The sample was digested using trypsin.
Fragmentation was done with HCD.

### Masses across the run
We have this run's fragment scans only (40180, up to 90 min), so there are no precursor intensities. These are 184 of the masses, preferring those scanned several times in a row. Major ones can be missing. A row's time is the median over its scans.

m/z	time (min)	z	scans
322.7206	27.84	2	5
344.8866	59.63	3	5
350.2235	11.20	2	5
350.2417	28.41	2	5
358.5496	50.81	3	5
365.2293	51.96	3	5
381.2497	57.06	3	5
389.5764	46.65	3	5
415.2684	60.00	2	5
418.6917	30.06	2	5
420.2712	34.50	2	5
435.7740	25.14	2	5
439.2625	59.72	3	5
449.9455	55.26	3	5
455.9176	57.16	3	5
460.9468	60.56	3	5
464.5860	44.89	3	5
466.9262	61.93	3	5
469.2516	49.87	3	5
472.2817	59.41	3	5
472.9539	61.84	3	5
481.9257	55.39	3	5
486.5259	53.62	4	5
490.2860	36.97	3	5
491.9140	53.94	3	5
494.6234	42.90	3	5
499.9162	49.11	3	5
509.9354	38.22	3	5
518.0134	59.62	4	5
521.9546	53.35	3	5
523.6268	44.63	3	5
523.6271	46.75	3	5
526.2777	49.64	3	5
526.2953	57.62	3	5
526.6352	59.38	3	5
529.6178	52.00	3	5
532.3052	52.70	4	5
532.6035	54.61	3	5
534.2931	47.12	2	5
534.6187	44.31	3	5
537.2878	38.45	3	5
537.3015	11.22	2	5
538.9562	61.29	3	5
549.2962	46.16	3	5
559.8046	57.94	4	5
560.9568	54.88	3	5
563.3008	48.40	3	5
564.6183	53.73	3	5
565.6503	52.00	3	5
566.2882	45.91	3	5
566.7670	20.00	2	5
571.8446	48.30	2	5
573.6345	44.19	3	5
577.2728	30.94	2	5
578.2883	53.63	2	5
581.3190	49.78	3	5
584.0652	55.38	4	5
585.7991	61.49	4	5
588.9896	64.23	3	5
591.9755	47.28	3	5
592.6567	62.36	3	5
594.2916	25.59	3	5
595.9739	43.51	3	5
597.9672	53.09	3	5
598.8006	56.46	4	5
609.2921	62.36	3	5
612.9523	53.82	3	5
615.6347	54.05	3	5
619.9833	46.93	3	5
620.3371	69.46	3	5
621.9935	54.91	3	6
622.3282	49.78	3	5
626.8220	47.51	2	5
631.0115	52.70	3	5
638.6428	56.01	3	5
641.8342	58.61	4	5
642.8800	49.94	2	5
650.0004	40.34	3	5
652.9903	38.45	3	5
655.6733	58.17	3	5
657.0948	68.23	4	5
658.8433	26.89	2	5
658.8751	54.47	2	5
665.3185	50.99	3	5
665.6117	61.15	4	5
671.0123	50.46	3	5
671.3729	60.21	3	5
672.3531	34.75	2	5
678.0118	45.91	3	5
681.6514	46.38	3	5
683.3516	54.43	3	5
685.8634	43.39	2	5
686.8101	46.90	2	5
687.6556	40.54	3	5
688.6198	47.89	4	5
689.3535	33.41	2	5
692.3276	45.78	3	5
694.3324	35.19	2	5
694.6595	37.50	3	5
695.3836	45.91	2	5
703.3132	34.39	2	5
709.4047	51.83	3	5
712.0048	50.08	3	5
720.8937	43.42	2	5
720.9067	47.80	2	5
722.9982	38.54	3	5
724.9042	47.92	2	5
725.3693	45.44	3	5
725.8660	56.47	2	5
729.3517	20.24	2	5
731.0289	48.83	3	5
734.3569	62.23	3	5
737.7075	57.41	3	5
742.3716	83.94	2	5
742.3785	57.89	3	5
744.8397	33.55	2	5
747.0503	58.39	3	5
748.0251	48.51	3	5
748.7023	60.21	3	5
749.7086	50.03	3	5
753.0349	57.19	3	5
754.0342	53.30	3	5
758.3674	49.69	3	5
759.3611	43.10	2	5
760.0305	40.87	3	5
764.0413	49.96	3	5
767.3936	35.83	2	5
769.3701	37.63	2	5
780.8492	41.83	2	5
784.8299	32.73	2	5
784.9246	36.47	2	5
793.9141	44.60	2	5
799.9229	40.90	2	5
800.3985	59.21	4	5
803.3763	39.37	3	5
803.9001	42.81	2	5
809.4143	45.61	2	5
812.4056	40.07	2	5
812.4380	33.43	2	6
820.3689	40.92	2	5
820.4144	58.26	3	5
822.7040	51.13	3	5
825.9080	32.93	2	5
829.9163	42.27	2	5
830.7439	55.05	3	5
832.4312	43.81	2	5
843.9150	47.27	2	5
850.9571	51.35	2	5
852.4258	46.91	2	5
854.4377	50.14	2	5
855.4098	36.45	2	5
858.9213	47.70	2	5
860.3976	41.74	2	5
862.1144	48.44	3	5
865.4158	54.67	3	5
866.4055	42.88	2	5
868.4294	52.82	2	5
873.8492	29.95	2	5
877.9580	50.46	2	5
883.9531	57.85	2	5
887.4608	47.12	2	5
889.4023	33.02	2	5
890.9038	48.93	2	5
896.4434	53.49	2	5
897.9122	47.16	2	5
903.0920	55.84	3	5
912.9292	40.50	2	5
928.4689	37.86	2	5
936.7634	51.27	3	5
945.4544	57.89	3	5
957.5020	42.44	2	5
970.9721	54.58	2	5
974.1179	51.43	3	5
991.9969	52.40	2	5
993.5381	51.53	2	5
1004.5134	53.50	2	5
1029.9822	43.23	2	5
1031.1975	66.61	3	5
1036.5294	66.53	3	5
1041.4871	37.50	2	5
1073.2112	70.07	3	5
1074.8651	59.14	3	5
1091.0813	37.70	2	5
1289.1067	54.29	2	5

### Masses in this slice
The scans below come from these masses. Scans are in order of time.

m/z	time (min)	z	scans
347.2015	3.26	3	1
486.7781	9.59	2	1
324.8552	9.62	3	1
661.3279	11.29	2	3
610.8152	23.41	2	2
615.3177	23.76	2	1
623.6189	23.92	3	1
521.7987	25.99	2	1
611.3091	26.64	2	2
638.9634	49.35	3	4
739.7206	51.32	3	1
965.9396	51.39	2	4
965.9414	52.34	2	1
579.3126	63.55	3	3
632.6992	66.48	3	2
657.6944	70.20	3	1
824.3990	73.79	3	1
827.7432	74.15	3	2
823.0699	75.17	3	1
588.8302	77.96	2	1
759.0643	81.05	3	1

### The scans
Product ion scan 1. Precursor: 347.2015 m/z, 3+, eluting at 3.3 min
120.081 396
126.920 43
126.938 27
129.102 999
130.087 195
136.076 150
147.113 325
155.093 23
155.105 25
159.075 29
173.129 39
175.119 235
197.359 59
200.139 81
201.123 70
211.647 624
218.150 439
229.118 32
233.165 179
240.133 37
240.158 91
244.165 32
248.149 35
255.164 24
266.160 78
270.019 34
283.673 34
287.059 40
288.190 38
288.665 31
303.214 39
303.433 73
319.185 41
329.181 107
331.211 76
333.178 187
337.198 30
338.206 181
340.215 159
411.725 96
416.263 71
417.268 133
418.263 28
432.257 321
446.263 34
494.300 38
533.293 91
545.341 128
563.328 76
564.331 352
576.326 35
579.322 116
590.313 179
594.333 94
Peptide candidates:
1) HKAIGSIDAK: firm, 99%
Peak labels: y1-H2O at 129.10; y1-NH3 at 130.09; y1 at 147.11; y2-H2O at 200.14; y2-NH3 at 201.12; y2 at 218.15; b2-H2O at 248.15; b2 at 266.16; b6-H2O^2 at 288.67; b3-H2O at 319.19; int AIGS at 329.18; y3 at 333.18; b3 at 337.20; b8^2 at 411.73; y4 at 446.26; y5 at 533.29; b6-H2O at 576.33; y6 at 590.31; b6 at 594.33

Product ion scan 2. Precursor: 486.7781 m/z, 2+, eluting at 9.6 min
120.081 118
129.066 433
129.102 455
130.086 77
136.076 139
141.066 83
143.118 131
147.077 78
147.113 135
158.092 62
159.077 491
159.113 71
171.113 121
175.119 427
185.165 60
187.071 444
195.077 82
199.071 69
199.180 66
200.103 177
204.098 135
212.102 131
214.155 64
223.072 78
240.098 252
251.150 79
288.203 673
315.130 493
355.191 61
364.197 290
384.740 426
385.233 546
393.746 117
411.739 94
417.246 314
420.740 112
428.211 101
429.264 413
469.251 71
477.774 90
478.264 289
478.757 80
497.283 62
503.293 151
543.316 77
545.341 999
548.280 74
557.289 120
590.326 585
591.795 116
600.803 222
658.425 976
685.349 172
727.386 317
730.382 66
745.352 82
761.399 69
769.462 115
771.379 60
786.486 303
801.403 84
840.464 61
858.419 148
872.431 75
Peptide candidates:
1) DAQLKELR: tentative, 50%
2) DAQIKELR: tentative, 50%
I/L variants: identical fragment masses.
Peak labels (top candidate): y1-NH3 at 158.09; a2 at 159.08; y1 at 175.12; b2 at 187.07; int AQ at 200.10; y2 at 288.20; b3 at 315.13; y6-H2O^2 at 384.74; y6-NH3^2 at 385.23; y6^2 at 393.75; y3 at 417.25; b4 at 428.21; y7^2 at 429.26; precursor-H2O^2 at 477.77; precursor-NH3^2 at 478.26; y4 at 545.34; y5 at 658.43; b6 at 685.35; y6-NH3 at 769.46; y6 at 786.49

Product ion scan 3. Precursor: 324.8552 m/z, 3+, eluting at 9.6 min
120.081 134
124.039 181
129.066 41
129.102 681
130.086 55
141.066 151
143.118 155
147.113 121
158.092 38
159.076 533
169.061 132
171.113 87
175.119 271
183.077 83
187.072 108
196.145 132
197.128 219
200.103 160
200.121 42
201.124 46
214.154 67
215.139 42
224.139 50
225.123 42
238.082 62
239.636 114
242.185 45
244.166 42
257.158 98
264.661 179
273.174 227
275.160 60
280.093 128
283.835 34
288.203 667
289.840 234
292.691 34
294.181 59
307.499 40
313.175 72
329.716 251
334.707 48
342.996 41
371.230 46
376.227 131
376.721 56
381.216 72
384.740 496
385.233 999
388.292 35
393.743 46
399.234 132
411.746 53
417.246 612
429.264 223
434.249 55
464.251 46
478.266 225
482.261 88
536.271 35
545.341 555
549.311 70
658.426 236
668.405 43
Peptide candidates:
1) DAQLKELR: tentative, 50%
2) DAQIKELR: tentative, 50%
I/L variants: identical fragment masses.
Peak labels (top candidate): y1-NH3 at 158.09; a2 at 159.08; b2-H2O at 169.06; y1 at 175.12; b2 at 187.07; int AQ at 200.10; y3-H2O^2 at 200.12; int LK at 242.19; y4-NH3^2 at 264.66; y4^2 at 273.17; y2 at 288.20; y5^2 at 329.72; int LKE at 371.23; y6-H2O^2 at 384.74; y6-NH3^2 at 385.23; y6^2 at 393.74; y3-H2O at 399.23; y3 at 417.25; y7^2 at 429.26; y4 at 545.34; y5 at 658.43

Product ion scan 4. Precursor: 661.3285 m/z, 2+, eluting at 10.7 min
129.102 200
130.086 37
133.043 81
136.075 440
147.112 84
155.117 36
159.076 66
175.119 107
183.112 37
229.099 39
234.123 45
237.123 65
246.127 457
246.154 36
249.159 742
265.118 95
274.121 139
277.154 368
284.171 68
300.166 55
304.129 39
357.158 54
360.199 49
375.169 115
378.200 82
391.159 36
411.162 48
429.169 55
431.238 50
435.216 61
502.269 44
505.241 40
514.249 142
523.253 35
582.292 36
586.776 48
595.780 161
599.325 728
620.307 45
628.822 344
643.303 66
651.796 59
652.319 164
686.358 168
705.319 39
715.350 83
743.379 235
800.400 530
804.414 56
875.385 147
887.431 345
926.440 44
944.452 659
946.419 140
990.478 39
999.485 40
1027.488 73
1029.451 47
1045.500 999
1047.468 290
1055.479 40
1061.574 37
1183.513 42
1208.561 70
Peptide candidates:
1) IYTGSGGSPAANAR: firm, 99%
Peak labels: immonium Y at 136.08; int TG at 159.08; y1 at 175.12; int YT-CO at 237.12; y2 at 246.15; a2 at 249.16; int YT at 265.12; b2 at 277.15; y3 at 360.20; b3 at 378.20; y4 at 431.24; y5 at 502.27; y12-H2O^2 at 514.25; y12^2 at 523.25; y6-NH3 at 582.29; y13-H2O^2 at 595.78; y6 at 599.33; precursor-H2O^2 at 652.32; y7 at 686.36; b8-H2O at 705.32; y8 at 743.38; y9 at 800.40; y10 at 887.43; y11-H2O at 926.44; y11 at 944.45; y12-H2O at 1027.49; y12 at 1045.50; y13 at 1208.56

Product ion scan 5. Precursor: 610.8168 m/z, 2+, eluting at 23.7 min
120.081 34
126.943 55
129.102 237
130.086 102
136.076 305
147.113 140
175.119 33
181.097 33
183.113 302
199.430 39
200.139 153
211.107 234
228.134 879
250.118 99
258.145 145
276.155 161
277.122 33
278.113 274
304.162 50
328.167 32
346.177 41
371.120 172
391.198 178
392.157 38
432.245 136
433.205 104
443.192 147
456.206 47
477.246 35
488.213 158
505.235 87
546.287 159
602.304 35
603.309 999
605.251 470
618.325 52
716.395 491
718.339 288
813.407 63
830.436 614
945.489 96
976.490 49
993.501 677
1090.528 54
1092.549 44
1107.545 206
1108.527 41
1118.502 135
Peptide candidates:
1) LNYNIGNGVEK: firm, 99%
Peak labels: y1-H2O at 129.10; y1-NH3 at 130.09; immonium Y at 136.08; y1 at 147.11; a2 at 200.14; b2-NH3 at 211.11; b2 at 228.13; int NY-CO at 250.12; y2-H2O at 258.15; y2 at 276.16; int NY at 278.11; b3 at 391.20; int NYN at 392.16; y4 at 432.25; a4 at 477.25; b4-NH3 at 488.21; b4 at 505.24; y5 at 546.29; precursor-NH3^2 at 602.30; y6 at 603.31; b5 at 618.33; y7 at 716.40; y8-NH3 at 813.41; y8 at 830.44; y9 at 993.50; y10 at 1107.55

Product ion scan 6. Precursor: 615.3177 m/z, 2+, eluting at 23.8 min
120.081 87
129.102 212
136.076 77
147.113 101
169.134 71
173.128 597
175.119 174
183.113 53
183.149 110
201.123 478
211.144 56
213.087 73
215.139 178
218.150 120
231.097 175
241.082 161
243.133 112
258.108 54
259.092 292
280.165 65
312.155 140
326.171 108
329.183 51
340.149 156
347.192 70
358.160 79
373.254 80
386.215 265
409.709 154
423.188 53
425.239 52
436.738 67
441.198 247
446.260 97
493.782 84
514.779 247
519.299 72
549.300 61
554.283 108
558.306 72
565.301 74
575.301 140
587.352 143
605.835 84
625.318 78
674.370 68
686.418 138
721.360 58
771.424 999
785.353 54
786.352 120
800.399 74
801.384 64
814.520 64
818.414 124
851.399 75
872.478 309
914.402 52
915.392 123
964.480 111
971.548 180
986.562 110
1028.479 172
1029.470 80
Peptide candidates:
1) EEVTPVEVEAK: firm, 99%
Peak labels: y1-H2O at 129.10; y1 at 147.11; y2-NH3 at 201.12; y2 at 218.15; a2 at 231.10; b2-H2O at 241.08; b2 at 259.09; int PVE at 326.17; y3-H2O at 329.18; b3-H2O at 340.15; y3 at 347.19; b3 at 358.16; y7^2 at 386.22; int PVEV at 425.24; y8^2 at 436.74; b4-H2O at 441.20; y4 at 446.26; int PVEVE at 554.28; y5 at 575.30; int PVEVEA at 625.32; y6 at 674.37; y7 at 771.42; y8 at 872.48; y9 at 971.55

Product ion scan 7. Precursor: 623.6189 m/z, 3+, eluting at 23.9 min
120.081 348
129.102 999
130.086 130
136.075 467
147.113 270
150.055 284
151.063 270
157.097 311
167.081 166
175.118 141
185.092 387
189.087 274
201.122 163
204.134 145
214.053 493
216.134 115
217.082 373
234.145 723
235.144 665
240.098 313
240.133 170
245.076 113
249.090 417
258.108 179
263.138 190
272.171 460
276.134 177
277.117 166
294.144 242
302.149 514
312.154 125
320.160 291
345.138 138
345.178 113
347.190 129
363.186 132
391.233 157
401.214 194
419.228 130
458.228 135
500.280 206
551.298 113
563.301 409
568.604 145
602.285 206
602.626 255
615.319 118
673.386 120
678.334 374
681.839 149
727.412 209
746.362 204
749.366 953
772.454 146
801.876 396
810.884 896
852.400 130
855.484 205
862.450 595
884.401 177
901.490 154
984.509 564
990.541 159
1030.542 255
Peptide candidates:
1) TM(+15.99)EEDEQKIADSLESK: firm, 99%
Peak labels: y1-H2O at 129.10; y1-NH3 at 130.09; y1 at 147.11; b2-CH4SO at 185.09; y2-H2O at 216.13; y2 at 234.15; b2 at 249.09; y3-H2O at 345.18; y3 at 363.19; y10-NH3^2 at 551.30; y5 at 563.30; precursor-CH4SO^3 at 602.29; y11-H2O^2 at 615.32; y6 at 678.33; y12^2 at 681.84; y13^2 at 746.36; y7 at 749.37; y14-H2O^2 at 801.88; y14^2 at 810.88; y15-CH4SO^2 at 852.40; y8 at 862.45; y15^2 at 884.40; y9 at 990.54

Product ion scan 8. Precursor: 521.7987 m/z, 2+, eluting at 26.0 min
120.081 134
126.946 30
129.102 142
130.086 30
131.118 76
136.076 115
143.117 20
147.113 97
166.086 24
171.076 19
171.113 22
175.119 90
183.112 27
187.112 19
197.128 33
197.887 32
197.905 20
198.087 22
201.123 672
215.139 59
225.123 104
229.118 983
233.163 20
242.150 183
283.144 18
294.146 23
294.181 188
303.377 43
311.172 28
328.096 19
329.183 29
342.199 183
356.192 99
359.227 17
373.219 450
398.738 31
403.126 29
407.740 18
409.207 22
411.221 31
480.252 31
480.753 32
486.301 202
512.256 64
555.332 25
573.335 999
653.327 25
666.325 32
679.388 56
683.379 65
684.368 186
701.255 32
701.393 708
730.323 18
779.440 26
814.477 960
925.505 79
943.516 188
Peptide candidates:
1) VELQSLPTR: firm, 99%
Peak labels: y1 at 175.12; a2 at 201.12; b2 at 229.12; int LQ at 242.15; int LQS-H2O at 311.17; int LQS at 329.18; b3 at 342.20; y3-NH3 at 356.19; y3 at 373.22; y7-H2O^2 at 398.74; y7^2 at 407.74; y4 at 486.30; y5 at 573.34; y6-H2O at 683.38; y6-NH3 at 684.37; y6 at 701.39; y7 at 814.48; y8-H2O at 925.51; y8 at 943.52

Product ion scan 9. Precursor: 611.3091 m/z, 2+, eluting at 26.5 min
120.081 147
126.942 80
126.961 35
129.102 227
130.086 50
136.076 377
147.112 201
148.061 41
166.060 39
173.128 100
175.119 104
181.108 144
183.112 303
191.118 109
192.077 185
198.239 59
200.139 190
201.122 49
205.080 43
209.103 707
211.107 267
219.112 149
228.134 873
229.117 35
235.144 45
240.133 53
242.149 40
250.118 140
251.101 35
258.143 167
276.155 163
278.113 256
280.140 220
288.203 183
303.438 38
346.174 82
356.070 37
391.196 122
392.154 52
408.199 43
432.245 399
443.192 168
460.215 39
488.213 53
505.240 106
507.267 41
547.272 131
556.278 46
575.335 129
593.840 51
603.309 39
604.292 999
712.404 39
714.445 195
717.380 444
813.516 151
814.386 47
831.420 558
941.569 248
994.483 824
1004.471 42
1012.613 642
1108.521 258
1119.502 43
Compared with scan 5, this peptide measures about 0.98 Da heavier. The peaks in common include that scan's b2, b3, b4, y1, y2 and y4. Shifted by that mass: scan 5's y5 to 547.27, y6 to 604.29, y7 to 717.38, y8 to 831.42, y9 to 994.48.
Peptide candidates:
1) LNYNIGN(+0.98)GVEK: firm, 99%
Peak labels: y1-H2O at 129.10; y1-NH3 at 130.09; immonium Y at 136.08; y1 at 147.11; a2 at 200.14; int VE-CO at 201.12; b2-NH3 at 211.11; b2 at 228.13; int VE at 229.12; int NY-CO at 250.12; y2-H2O at 258.14; y2 at 276.16; int NY at 278.11; b3 at 391.20; int NYN at 392.15; y4 at 432.25; b4-NH3 at 488.21; b4 at 505.24; y5 at 547.27; y6 at 604.29; y7 at 717.38; y8-NH3 at 814.39; y8 at 831.42; y9 at 994.48; y10 at 1108.52

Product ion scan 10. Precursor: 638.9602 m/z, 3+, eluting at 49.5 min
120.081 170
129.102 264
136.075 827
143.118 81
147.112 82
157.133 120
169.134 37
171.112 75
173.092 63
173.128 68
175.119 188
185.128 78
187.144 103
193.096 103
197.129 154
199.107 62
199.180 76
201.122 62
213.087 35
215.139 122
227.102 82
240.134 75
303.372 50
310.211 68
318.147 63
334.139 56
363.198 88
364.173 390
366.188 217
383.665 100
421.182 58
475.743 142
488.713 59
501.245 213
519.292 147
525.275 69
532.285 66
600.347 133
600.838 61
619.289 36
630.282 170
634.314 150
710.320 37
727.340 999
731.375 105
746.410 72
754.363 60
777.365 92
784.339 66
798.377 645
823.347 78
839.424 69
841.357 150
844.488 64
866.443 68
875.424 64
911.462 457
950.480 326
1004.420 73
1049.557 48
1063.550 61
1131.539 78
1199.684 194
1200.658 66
Peptide candidates:
1) VAM(+15.99)FATM(+15.99)GYIAPEYYR: good, 90%
Peak labels: immonium F at 120.08; immonium Y at 136.08; a2 at 143.12; int IA-CO at 157.13; b2 at 171.11; int AT at 173.09; y1 at 175.12; int IA at 185.13; int PE-CO at 199.11; int PE at 227.10; b3 at 318.15; y5^2 at 364.17; y3 at 501.25; b6-H2O at 619.29; y4 at 630.28; y5-NH3 at 710.32; y5 at 727.34; b7 at 784.34; y6 at 798.38; b8-H2O at 823.35; b8 at 841.36; y7 at 911.46; b9 at 1004.42; y9 at 1131.54

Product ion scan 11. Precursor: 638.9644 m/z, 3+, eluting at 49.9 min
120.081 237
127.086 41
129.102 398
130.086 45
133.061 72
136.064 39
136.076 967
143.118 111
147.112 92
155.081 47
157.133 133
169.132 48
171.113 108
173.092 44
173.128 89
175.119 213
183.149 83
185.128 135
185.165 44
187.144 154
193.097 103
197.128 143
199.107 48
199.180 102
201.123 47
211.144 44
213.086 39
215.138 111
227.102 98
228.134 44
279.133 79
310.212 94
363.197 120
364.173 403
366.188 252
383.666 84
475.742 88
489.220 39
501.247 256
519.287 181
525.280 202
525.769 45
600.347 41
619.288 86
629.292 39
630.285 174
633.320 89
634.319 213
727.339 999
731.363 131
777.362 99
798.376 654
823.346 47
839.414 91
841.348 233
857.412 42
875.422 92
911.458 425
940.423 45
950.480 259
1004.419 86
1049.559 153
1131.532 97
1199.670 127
Same precursor as scan 10 and at about the same time. Recurring here: scan 10's y1, y3, y4, y5, y5^2, y6, y7 and y9.
Peptide candidates:
1) VAM(+15.99)FATM(+15.99)GYIAPEYYR: firm, 99%
Peak labels: immonium F at 120.08; immonium Y at 136.08; a2 at 143.12; int AT-H2O at 155.08; int IA-CO at 157.13; b2 at 171.11; int AT at 173.09; y1 at 175.12; int IA at 185.13; int PE-CO at 199.11; int PE at 227.10; y5^2 at 364.17; y3 at 501.25; b6-H2O at 619.29; y4 at 630.29; y5 at 727.34; b8-CH4SO at 777.36; y6 at 798.38; b8-H2O at 823.35; b8 at 841.35; y7 at 911.46; b9-CH4SO at 940.42; b9 at 1004.42; y9 at 1131.53

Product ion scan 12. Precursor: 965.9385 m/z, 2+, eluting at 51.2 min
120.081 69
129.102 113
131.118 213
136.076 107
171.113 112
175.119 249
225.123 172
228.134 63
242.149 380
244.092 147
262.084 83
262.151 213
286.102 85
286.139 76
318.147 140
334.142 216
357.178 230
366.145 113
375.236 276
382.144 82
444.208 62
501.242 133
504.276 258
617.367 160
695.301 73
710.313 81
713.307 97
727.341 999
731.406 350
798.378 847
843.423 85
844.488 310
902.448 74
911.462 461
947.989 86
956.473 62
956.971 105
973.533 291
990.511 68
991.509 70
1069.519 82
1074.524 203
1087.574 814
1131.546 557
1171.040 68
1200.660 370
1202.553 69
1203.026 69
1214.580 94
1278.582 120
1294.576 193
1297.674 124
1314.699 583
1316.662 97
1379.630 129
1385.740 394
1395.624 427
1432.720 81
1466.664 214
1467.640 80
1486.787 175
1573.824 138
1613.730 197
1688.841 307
Against scan 11, this peptide measures about 15.99 Da heavier. Shared peaks include scan 11's b2, y1, y3, y5, y6, y7 and y9.
Peptide candidates:
1) VAM(+15.99)FATM(+31.99)GYIAPEYYR: good, 90%
Peak labels: immonium F at 120.08; immonium Y at 136.08; b2 at 171.11; y1 at 175.12; b3 at 318.15; int AM(+15.99)F at 366.15; y3 at 501.24; y5-NH3 at 710.31; y5 at 727.34; y6 at 798.38; y7 at 911.46; y8 at 1074.52; y9 at 1131.55; y10 at 1294.58; y11 at 1395.62; y12 at 1466.66; y13 at 1613.73

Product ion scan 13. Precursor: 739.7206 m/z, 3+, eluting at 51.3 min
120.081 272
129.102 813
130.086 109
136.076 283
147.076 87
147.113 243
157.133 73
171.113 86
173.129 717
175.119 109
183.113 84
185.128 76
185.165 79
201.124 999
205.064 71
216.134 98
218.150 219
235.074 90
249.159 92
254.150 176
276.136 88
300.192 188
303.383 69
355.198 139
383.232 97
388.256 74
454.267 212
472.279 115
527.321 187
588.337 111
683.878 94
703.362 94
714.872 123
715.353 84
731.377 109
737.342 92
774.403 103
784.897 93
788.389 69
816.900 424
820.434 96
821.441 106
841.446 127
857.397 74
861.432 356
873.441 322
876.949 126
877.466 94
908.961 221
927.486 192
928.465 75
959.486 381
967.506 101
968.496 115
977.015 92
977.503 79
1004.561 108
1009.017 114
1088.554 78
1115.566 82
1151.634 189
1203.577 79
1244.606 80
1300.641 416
Peptide candidates:
1) SLVTAIGM(+15.99)KPDQVSADAEAVAK: firm, 99%
Peak labels: y1-H2O at 129.10; y1-NH3 at 130.09; y1 at 147.11; int AI-CO at 157.13; int IG at 171.11; a2 at 173.13; b2-H2O at 183.11; int AI at 185.13; b2 at 201.12; int GM(+15.99) at 205.06; y2 at 218.15; int M(+15.99)K at 276.14; b3 at 300.19; b4-H2O at 383.23; y4 at 388.26; b5-H2O at 454.27; b5 at 472.28; y6 at 588.34; y7 at 703.36; y14^2 at 714.87; y8 at 774.40; y16-CH4SO^2 at 784.90; y15^2 at 788.39; y16^2 at 816.90; y17-CH4SO^2 at 841.45; y9 at 861.43; y17^2 at 873.44; y18^2 at 908.96; y19-CH4SO^2 at 927.49; y19^2 at 959.49; y20-CH4SO^2 at 977.02; y20^2 at 1009.02; y11 at 1088.55; y12 at 1203.58; y13 at 1300.64

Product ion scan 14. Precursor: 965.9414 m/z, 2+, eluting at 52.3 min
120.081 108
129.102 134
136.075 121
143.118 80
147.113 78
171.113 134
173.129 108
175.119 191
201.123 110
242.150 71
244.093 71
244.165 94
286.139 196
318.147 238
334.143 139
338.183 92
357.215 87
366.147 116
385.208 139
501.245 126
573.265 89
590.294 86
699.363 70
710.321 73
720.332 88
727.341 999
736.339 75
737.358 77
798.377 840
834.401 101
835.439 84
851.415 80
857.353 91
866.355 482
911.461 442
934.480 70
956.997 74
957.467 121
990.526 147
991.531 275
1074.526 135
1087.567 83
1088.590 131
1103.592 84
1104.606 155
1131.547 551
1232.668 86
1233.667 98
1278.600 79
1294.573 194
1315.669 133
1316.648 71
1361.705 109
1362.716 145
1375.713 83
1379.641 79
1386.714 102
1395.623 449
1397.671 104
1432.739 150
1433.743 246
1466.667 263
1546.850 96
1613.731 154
Same precursor as scan 12. Recurring here: that scan's y6, y7, y8, y9, y10, y11, y12 and y13.
Peptide candidates:
1) VAM(+15.99)FATM(+31.99)GYIAPEYYR: good, 90%
Peak labels: immonium F at 120.08; immonium Y at 136.08; a2 at 143.12; b2 at 171.11; y1 at 175.12; b3 at 318.15; y2 at 338.18; int AM(+15.99)F at 366.15; y3 at 501.25; y5-NH3 at 710.32; y5 at 727.34; y6 at 798.38; b8 at 857.35; y7 at 911.46; y8 at 1074.53; y9 at 1131.55; y10 at 1294.57; y11 at 1395.62; y12 at 1466.67; y13 at 1613.73

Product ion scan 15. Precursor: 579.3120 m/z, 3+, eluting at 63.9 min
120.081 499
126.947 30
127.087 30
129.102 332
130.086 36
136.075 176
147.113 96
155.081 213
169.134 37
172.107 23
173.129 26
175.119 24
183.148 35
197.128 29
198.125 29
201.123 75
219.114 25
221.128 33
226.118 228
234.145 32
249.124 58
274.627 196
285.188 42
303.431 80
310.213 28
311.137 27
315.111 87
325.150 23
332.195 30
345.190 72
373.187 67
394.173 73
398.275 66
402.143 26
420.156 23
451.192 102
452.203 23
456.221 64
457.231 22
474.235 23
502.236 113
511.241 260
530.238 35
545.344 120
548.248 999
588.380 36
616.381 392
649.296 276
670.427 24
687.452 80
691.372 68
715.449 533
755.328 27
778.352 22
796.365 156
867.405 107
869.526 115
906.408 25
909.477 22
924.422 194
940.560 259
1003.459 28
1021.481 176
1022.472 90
Peptide candidates:
1) KGVLFAVPGAFTPGC(+57.02)SK: firm, 99%
Peak labels: immonium F at 120.08; int PG-CO at 127.09; y1-H2O at 129.10; y1-NH3 at 130.09; y1 at 147.11; int PG at 155.08; int VP-CO at 169.13; int VP at 197.13; int FA at 219.11; int FT-CO at 221.13; int PGA at 226.12; y2 at 234.15; int FT at 249.12; y5^2 at 274.63; b3 at 285.19; int PGC(+57.02) at 315.11; y6^2 at 325.15; int LFA at 332.20; int PGAF at 373.19; y3 at 394.17; b4 at 398.28; int PGC(+57.02)S at 402.14; y4 at 451.19; int PGAFT at 474.24; y10-H2O^2 at 502.24; y10^2 at 511.24; y5-H2O at 530.24; b5 at 545.34; y5 at 548.25; b6 at 616.38; y6 at 649.30; a7 at 687.45; b7 at 715.45; y7-H2O at 778.35; y7 at 796.37; y8 at 867.41; b9 at 869.53; y9-H2O at 906.41; y9 at 924.42; b10 at 940.56; y10-H2O at 1003.46; y10 at 1021.48

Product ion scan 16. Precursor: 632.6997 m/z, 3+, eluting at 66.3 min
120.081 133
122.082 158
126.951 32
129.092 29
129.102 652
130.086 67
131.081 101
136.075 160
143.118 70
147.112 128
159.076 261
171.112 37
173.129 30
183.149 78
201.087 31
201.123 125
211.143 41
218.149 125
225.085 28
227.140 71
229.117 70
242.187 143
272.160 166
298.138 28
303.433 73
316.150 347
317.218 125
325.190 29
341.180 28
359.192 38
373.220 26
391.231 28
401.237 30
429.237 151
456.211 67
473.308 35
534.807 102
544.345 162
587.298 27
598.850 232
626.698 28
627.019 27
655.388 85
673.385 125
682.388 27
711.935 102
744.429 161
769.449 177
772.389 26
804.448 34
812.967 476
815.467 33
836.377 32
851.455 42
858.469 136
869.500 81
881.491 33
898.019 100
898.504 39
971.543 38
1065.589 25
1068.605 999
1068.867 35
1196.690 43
Peptide candidates:
1) TGLSDLLKPLNAEAGVVAK: firm, 99%
Peak labels: y1-H2O at 129.10; y1-NH3 at 130.09; a2 at 131.08; int GL-CO at 143.12; y1 at 147.11; b2 at 159.08; int GL at 171.11; int PL-CO at 183.15; int AE at 201.09; y2-NH3 at 201.12; int PL at 211.14; y2 at 218.15; int DL at 229.12; int LK at 242.19; b3 at 272.16; int LSD-H2O at 298.14; int LSD at 316.15; y3 at 317.22; b4-H2O at 341.18; b4 at 359.19; int LSDL at 429.24; b5-H2O at 456.21; y5 at 473.31; y11^2 at 534.81; y6 at 544.35; b6 at 587.30; y12^2 at 598.85; precursor-H2O^3 at 626.70; precursor-NH3^3 at 627.02; y13^2 at 655.39; y7 at 673.39; y14^2 at 711.94; y8 at 744.43; y15^2 at 769.45; y16-NH3^2 at 804.45; y16^2 at 812.97; y9 at 858.47; y17^2 at 869.50; y18^2 at 898.02; y10 at 971.54; y11 at 1068.61; y12 at 1196.69

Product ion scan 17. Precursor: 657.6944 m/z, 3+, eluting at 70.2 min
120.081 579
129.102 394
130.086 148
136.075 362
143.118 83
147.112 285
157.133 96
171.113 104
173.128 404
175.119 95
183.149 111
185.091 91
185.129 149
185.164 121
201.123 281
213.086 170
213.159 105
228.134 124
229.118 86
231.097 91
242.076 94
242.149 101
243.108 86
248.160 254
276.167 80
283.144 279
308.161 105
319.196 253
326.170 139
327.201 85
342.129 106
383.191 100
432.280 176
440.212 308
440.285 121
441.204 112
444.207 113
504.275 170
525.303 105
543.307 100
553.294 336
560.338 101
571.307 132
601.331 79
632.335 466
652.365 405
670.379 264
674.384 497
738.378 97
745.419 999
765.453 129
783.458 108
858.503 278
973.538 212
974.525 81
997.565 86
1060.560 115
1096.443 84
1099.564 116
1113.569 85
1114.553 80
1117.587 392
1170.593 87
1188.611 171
Peptide candidates:
1) ETLGGLVLAGSDLANQLATK: firm, 99%
Peak labels: y1-H2O at 129.10; y1-NH3 at 130.09; int LG-CO at 143.12; y1 at 147.11; int LA-CO at 157.13; int LG at 171.11; int LA at 185.13; int LV-CO at 185.16; int DL-CO at 201.12; b2-H2O at 213.09; int LV at 213.16; int LGG at 228.13; int DL at 229.12; b2 at 231.10; int QL at 242.15; int NQ at 243.11; y2 at 248.16; y3 at 319.20; b3-H2O at 326.17; int GGLV at 327.20; b4-H2O at 383.19; y4 at 432.28; b5-H2O at 440.21; y5-NH3 at 543.31; b6-H2O at 553.29; y5 at 560.34; b6 at 571.31; b7-H2O at 652.37; b7 at 670.38; y6 at 674.38; y7 at 745.42; b8-H2O at 765.45; b8 at 783.46; y8 at 858.50; y9 at 973.54; y10 at 1060.56; y11-H2O at 1099.56; b12 at 1113.57; y11 at 1117.59; y12 at 1188.61

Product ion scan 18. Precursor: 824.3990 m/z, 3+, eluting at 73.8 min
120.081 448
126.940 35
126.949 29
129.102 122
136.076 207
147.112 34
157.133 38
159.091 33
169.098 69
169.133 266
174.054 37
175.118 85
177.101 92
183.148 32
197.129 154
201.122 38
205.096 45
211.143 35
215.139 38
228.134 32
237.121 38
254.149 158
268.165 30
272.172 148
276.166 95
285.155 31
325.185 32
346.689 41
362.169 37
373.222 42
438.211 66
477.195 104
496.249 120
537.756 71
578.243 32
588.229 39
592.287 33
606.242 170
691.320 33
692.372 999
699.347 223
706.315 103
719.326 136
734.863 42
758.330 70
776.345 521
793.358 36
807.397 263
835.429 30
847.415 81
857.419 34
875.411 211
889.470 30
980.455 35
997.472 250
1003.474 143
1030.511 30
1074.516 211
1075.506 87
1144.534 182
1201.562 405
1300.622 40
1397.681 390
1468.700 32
Peptide candidates:
1) AFEEELGVQAPVGFW(+3.99)DPVGYTR: good, 90%
Peak labels: immonium F at 120.08; immonium Y at 136.08; immonium W at 159.09; int AP at 169.10; int PV-CO at 169.13; y1 at 175.12; int GF-CO at 177.10; int PV at 197.13; int GF at 205.10; int VQ at 228.13; int PVG at 254.15; int APV at 268.17; y2 at 276.17; int GVQ at 285.16; int APVG at 325.19; y6^2 at 346.69; b4 at 477.20; y4 at 496.25; a5 at 578.24; b5-H2O at 588.23; y10-H2O^2 at 592.29; b5 at 606.24; y6 at 692.37; y12^2 at 699.35; int PVGFW(+3.99)D at 706.32; b6 at 719.33; y13^2 at 734.86; b7-H2O at 758.33; b7 at 776.35; y7 at 807.40; a8 at 847.42; b8 at 875.41; y8-NH3 at 980.46; y8 at 997.47; b9 at 1003.47; b10 at 1074.52; y9 at 1144.53; y10 at 1201.56; y11 at 1300.62; y12 at 1397.68; y13 at 1468.70

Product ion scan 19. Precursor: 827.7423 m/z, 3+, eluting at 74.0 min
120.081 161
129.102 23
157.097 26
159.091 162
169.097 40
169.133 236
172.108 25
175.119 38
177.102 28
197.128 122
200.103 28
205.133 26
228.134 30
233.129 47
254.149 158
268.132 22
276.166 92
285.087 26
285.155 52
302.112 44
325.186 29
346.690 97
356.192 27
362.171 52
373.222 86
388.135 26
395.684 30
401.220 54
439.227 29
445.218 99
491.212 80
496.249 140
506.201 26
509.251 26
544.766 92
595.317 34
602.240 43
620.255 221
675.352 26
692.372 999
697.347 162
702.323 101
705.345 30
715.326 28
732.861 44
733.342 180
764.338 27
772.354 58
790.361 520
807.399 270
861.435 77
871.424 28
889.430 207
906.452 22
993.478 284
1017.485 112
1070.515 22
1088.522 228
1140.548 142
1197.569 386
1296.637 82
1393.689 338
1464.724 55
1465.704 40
Peptide candidates:
1) AFE(+14.02)EELGVQAPVGFWDPVGYTR: tentative, 40%
2) something unlisted: tentative, 60%
Peak labels: immonium F at 120.08; int GV-CO at 129.10; int GV at 157.10; immonium W at 159.09; int AP at 169.10; int PV-CO at 169.13; int QA-CO at 172.11; y1 at 175.12; int PV at 197.13; int QA at 200.10; int VQ at 228.13; int PVG at 254.15; y2 at 276.17; int GVQ at 285.16; int WD at 302.11; int APVG at 325.19; y6^2 at 346.69; int GVQA at 356.19; b3 at 362.17; int PVGF at 401.22; y3 at 439.23; b4 at 491.21; y4 at 496.25; int GFWD at 506.20; y5 at 595.32; b5-H2O at 602.24; b5 at 620.26; y6 at 692.37; y12^2 at 697.35; int PVGFWD at 702.32; a6 at 705.35; b6-H2O at 715.33; y13^2 at 732.86; b6 at 733.34; b7-H2O at 772.35; b7 at 790.36; y7 at 807.40; a8 at 861.44; b8-H2O at 871.42; b8 at 889.43; y8 at 993.48; b9 at 1017.49; b10-H2O at 1070.52; b10 at 1088.52; y9 at 1140.55; y10 at 1197.57; y11 at 1296.64; y12 at 1393.69; y13 at 1464.72

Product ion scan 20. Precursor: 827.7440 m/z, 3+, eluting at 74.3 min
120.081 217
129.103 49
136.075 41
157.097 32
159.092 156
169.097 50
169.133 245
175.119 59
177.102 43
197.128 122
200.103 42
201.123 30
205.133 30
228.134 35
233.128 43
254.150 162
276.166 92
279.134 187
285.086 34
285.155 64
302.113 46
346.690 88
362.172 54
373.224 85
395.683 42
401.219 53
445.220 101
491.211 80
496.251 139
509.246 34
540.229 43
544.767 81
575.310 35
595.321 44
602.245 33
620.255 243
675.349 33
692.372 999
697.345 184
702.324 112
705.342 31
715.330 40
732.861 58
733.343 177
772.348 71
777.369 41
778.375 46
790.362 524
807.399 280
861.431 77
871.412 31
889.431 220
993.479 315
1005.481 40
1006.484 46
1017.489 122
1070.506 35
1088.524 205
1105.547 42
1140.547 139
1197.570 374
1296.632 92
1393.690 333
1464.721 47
Peptide candidates:
1) AFE(+14.02)EELGVQAPVGFWDPVGYTR: tentative, 45%
2) something unlisted: tentative, 55%
Peak labels: immonium F at 120.08; int GV-CO at 129.10; immonium Y at 136.08; int GV at 157.10; immonium W at 159.09; int AP at 169.10; int PV-CO at 169.13; y1 at 175.12; int PV at 197.13; int QA at 200.10; int VQ at 228.13; int PVG at 254.15; y2 at 276.17; int GVQ at 285.16; int WD at 302.11; y6^2 at 346.69; b3 at 362.17; int PVGF at 401.22; b4 at 491.21; y4 at 496.25; y5 at 595.32; b5-H2O at 602.25; b5 at 620.26; y6-NH3 at 675.35; y6 at 692.37; y12^2 at 697.35; int PVGFWD at 702.32; a6 at 705.34; b6-H2O at 715.33; y13^2 at 732.86; b6 at 733.34; b7-H2O at 772.35; b7 at 790.36; y7 at 807.40; a8 at 861.43; b8-H2O at 871.41; b8 at 889.43; y8 at 993.48; b9 at 1017.49; b10-H2O at 1070.51; b10 at 1088.52; y9 at 1140.55; y10 at 1197.57; y11 at 1296.63; y12 at 1393.69; y13 at 1464.72

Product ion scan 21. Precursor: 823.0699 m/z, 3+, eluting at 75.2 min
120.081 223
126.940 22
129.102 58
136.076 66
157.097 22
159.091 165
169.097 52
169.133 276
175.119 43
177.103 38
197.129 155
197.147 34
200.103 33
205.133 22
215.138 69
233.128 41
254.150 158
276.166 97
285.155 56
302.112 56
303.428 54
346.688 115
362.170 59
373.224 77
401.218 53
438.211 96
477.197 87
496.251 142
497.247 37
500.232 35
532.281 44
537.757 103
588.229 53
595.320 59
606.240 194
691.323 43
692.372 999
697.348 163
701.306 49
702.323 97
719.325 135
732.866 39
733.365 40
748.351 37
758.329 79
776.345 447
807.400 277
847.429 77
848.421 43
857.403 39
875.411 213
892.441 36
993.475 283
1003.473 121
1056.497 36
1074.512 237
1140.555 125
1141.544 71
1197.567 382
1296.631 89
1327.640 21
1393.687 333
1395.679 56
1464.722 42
Against scan 18, this peptide measures about 3.99 Da lighter. The peaks in common include that scan's b9, b10, y1, y2, y4, y6, y6^2 and y7. Shifted by that mass: scan 18's y8 to 993.48, y9 to 1140.56, y10 to 1197.57, y11 to 1296.63, y12 to 1393.69.
Peptide candidates:
1) AFEEELGVQAPVGFWDPVGYTR: firm, 99%
Peak labels: immonium F at 120.08; int GV-CO at 129.10; immonium Y at 136.08; int GV at 157.10; immonium W at 159.09; int AP at 169.10; int PV-CO at 169.13; y1 at 175.12; int PV at 197.13; int QA at 200.10; int PVG at 254.15; y2 at 276.17; int GVQ at 285.16; int WD at 302.11; y6^2 at 346.69; int PVGF at 401.22; b4 at 477.20; y4 at 496.25; y8^2 at 497.25; b5-H2O at 588.23; y5 at 595.32; b5 at 606.24; y6 at 692.37; y12^2 at 697.35; b6-H2O at 701.31; int PVGFWD at 702.32; b6 at 719.33; y13^2 at 732.87; y13^2 13C at 733.37; a7 at 748.35; b7-H2O at 758.33; b7 at 776.35; y7 at 807.40; b8-H2O at 857.40; b8 at 875.41; y8 at 993.48; b9 at 1003.47; b10-H2O at 1056.50; b10 at 1074.51; y9 at 1140.56; y10 at 1197.57; y11 at 1296.63; b13 at 1327.64; y12 at 1393.69; y13 at 1464.72

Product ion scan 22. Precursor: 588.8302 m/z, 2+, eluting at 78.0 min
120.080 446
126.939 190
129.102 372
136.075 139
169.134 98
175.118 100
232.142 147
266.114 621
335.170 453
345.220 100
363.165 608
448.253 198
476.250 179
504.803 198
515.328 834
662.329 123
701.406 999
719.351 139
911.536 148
Peptide candidates:
1) (-17.03)-QGPPLWGLIGR: firm, 99%
Peak labels: y1 at 175.12; y2 at 232.14; b3 at 266.11; a4 at 335.17; y3 at 345.22; b4 at 363.17; a5 at 448.25; b5 at 476.25; y9^2 at 504.80; y5 at 515.33; b6 at 662.33; y6 at 701.41; b7 at 719.35; y8 at 911.54

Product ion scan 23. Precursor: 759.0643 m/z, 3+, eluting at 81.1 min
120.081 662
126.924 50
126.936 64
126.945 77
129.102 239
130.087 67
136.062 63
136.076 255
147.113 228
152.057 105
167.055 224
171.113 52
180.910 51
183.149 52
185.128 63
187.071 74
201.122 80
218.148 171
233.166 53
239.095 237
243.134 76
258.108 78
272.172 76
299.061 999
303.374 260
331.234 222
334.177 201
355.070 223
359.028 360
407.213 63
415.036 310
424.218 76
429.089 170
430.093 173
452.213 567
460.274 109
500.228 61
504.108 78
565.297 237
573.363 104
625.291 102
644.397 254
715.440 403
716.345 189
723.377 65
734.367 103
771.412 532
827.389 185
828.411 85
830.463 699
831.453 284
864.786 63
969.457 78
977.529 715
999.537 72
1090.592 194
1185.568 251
Peptide candidates:
1) YGIVEATPPAGELFDAALELAK: firm, 99%
Peak labels: immonium F at 120.08; y1-H2O at 129.10; y1-NH3 at 130.09; immonium Y at 136.08; y1 at 147.11; int GI at 171.11; int AL at 185.13; int GE at 187.07; y2-NH3 at 201.12; y2 at 218.15; int EL at 243.13; int AGE at 258.11; y3 at 331.23; b3 at 334.18; int PPAGE at 452.21; y4 at 460.27; int PPAGEL at 565.30; y5 at 573.36; y6 at 644.40; y7 at 715.44; b7 at 734.37; y15^2 at 771.41; y8 at 830.46; y9 at 977.53; b12 at 1185.57

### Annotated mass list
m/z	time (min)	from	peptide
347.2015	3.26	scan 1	HKAIGSIDAK
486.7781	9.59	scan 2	DAQLKELR (I or L uncertain)
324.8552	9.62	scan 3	DAQLKELR (I or L uncertain)
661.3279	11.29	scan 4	IYTGSGGSPAANAR
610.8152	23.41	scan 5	LNYNIGNGVEK
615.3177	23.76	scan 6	EEVTPVEVEAK
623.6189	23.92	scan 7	TM(+15.99)EEDEQKIADSLESK
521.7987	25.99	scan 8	VELQSLPTR
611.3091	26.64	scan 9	LNYNIGN(+0.98)GVEK
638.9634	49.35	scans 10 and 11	VAM(+15.99)FATM(+15.99)GYIAPEYYR
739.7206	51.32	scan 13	SLVTAIGM(+15.99)KPDQVSADAEAVAK
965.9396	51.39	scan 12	VAM(+15.99)FATM(+31.99)GYIAPEYYR
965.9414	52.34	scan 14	VAM(+15.99)FATM(+31.99)GYIAPEYYR
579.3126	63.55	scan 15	KGVLFAVPGAFTPGC(+57.02)SK
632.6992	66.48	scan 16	TGLSDLLKPLNAEAGVVAK
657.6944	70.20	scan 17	ETLGGLVLAGSDLANQLATK
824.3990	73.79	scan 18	AFEEELGVQAPVGFW(+3.99)DPVGYTR
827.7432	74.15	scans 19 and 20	AFE(+14.02)EELGVQAPVGFWDPVGYTR (only a guess)
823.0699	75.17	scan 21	AFEEELGVQAPVGFWDPVGYTR
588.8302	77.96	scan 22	(-17.03)-QGPPLWGLIGR
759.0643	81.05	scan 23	YGIVEATPPAGELFDAALELAK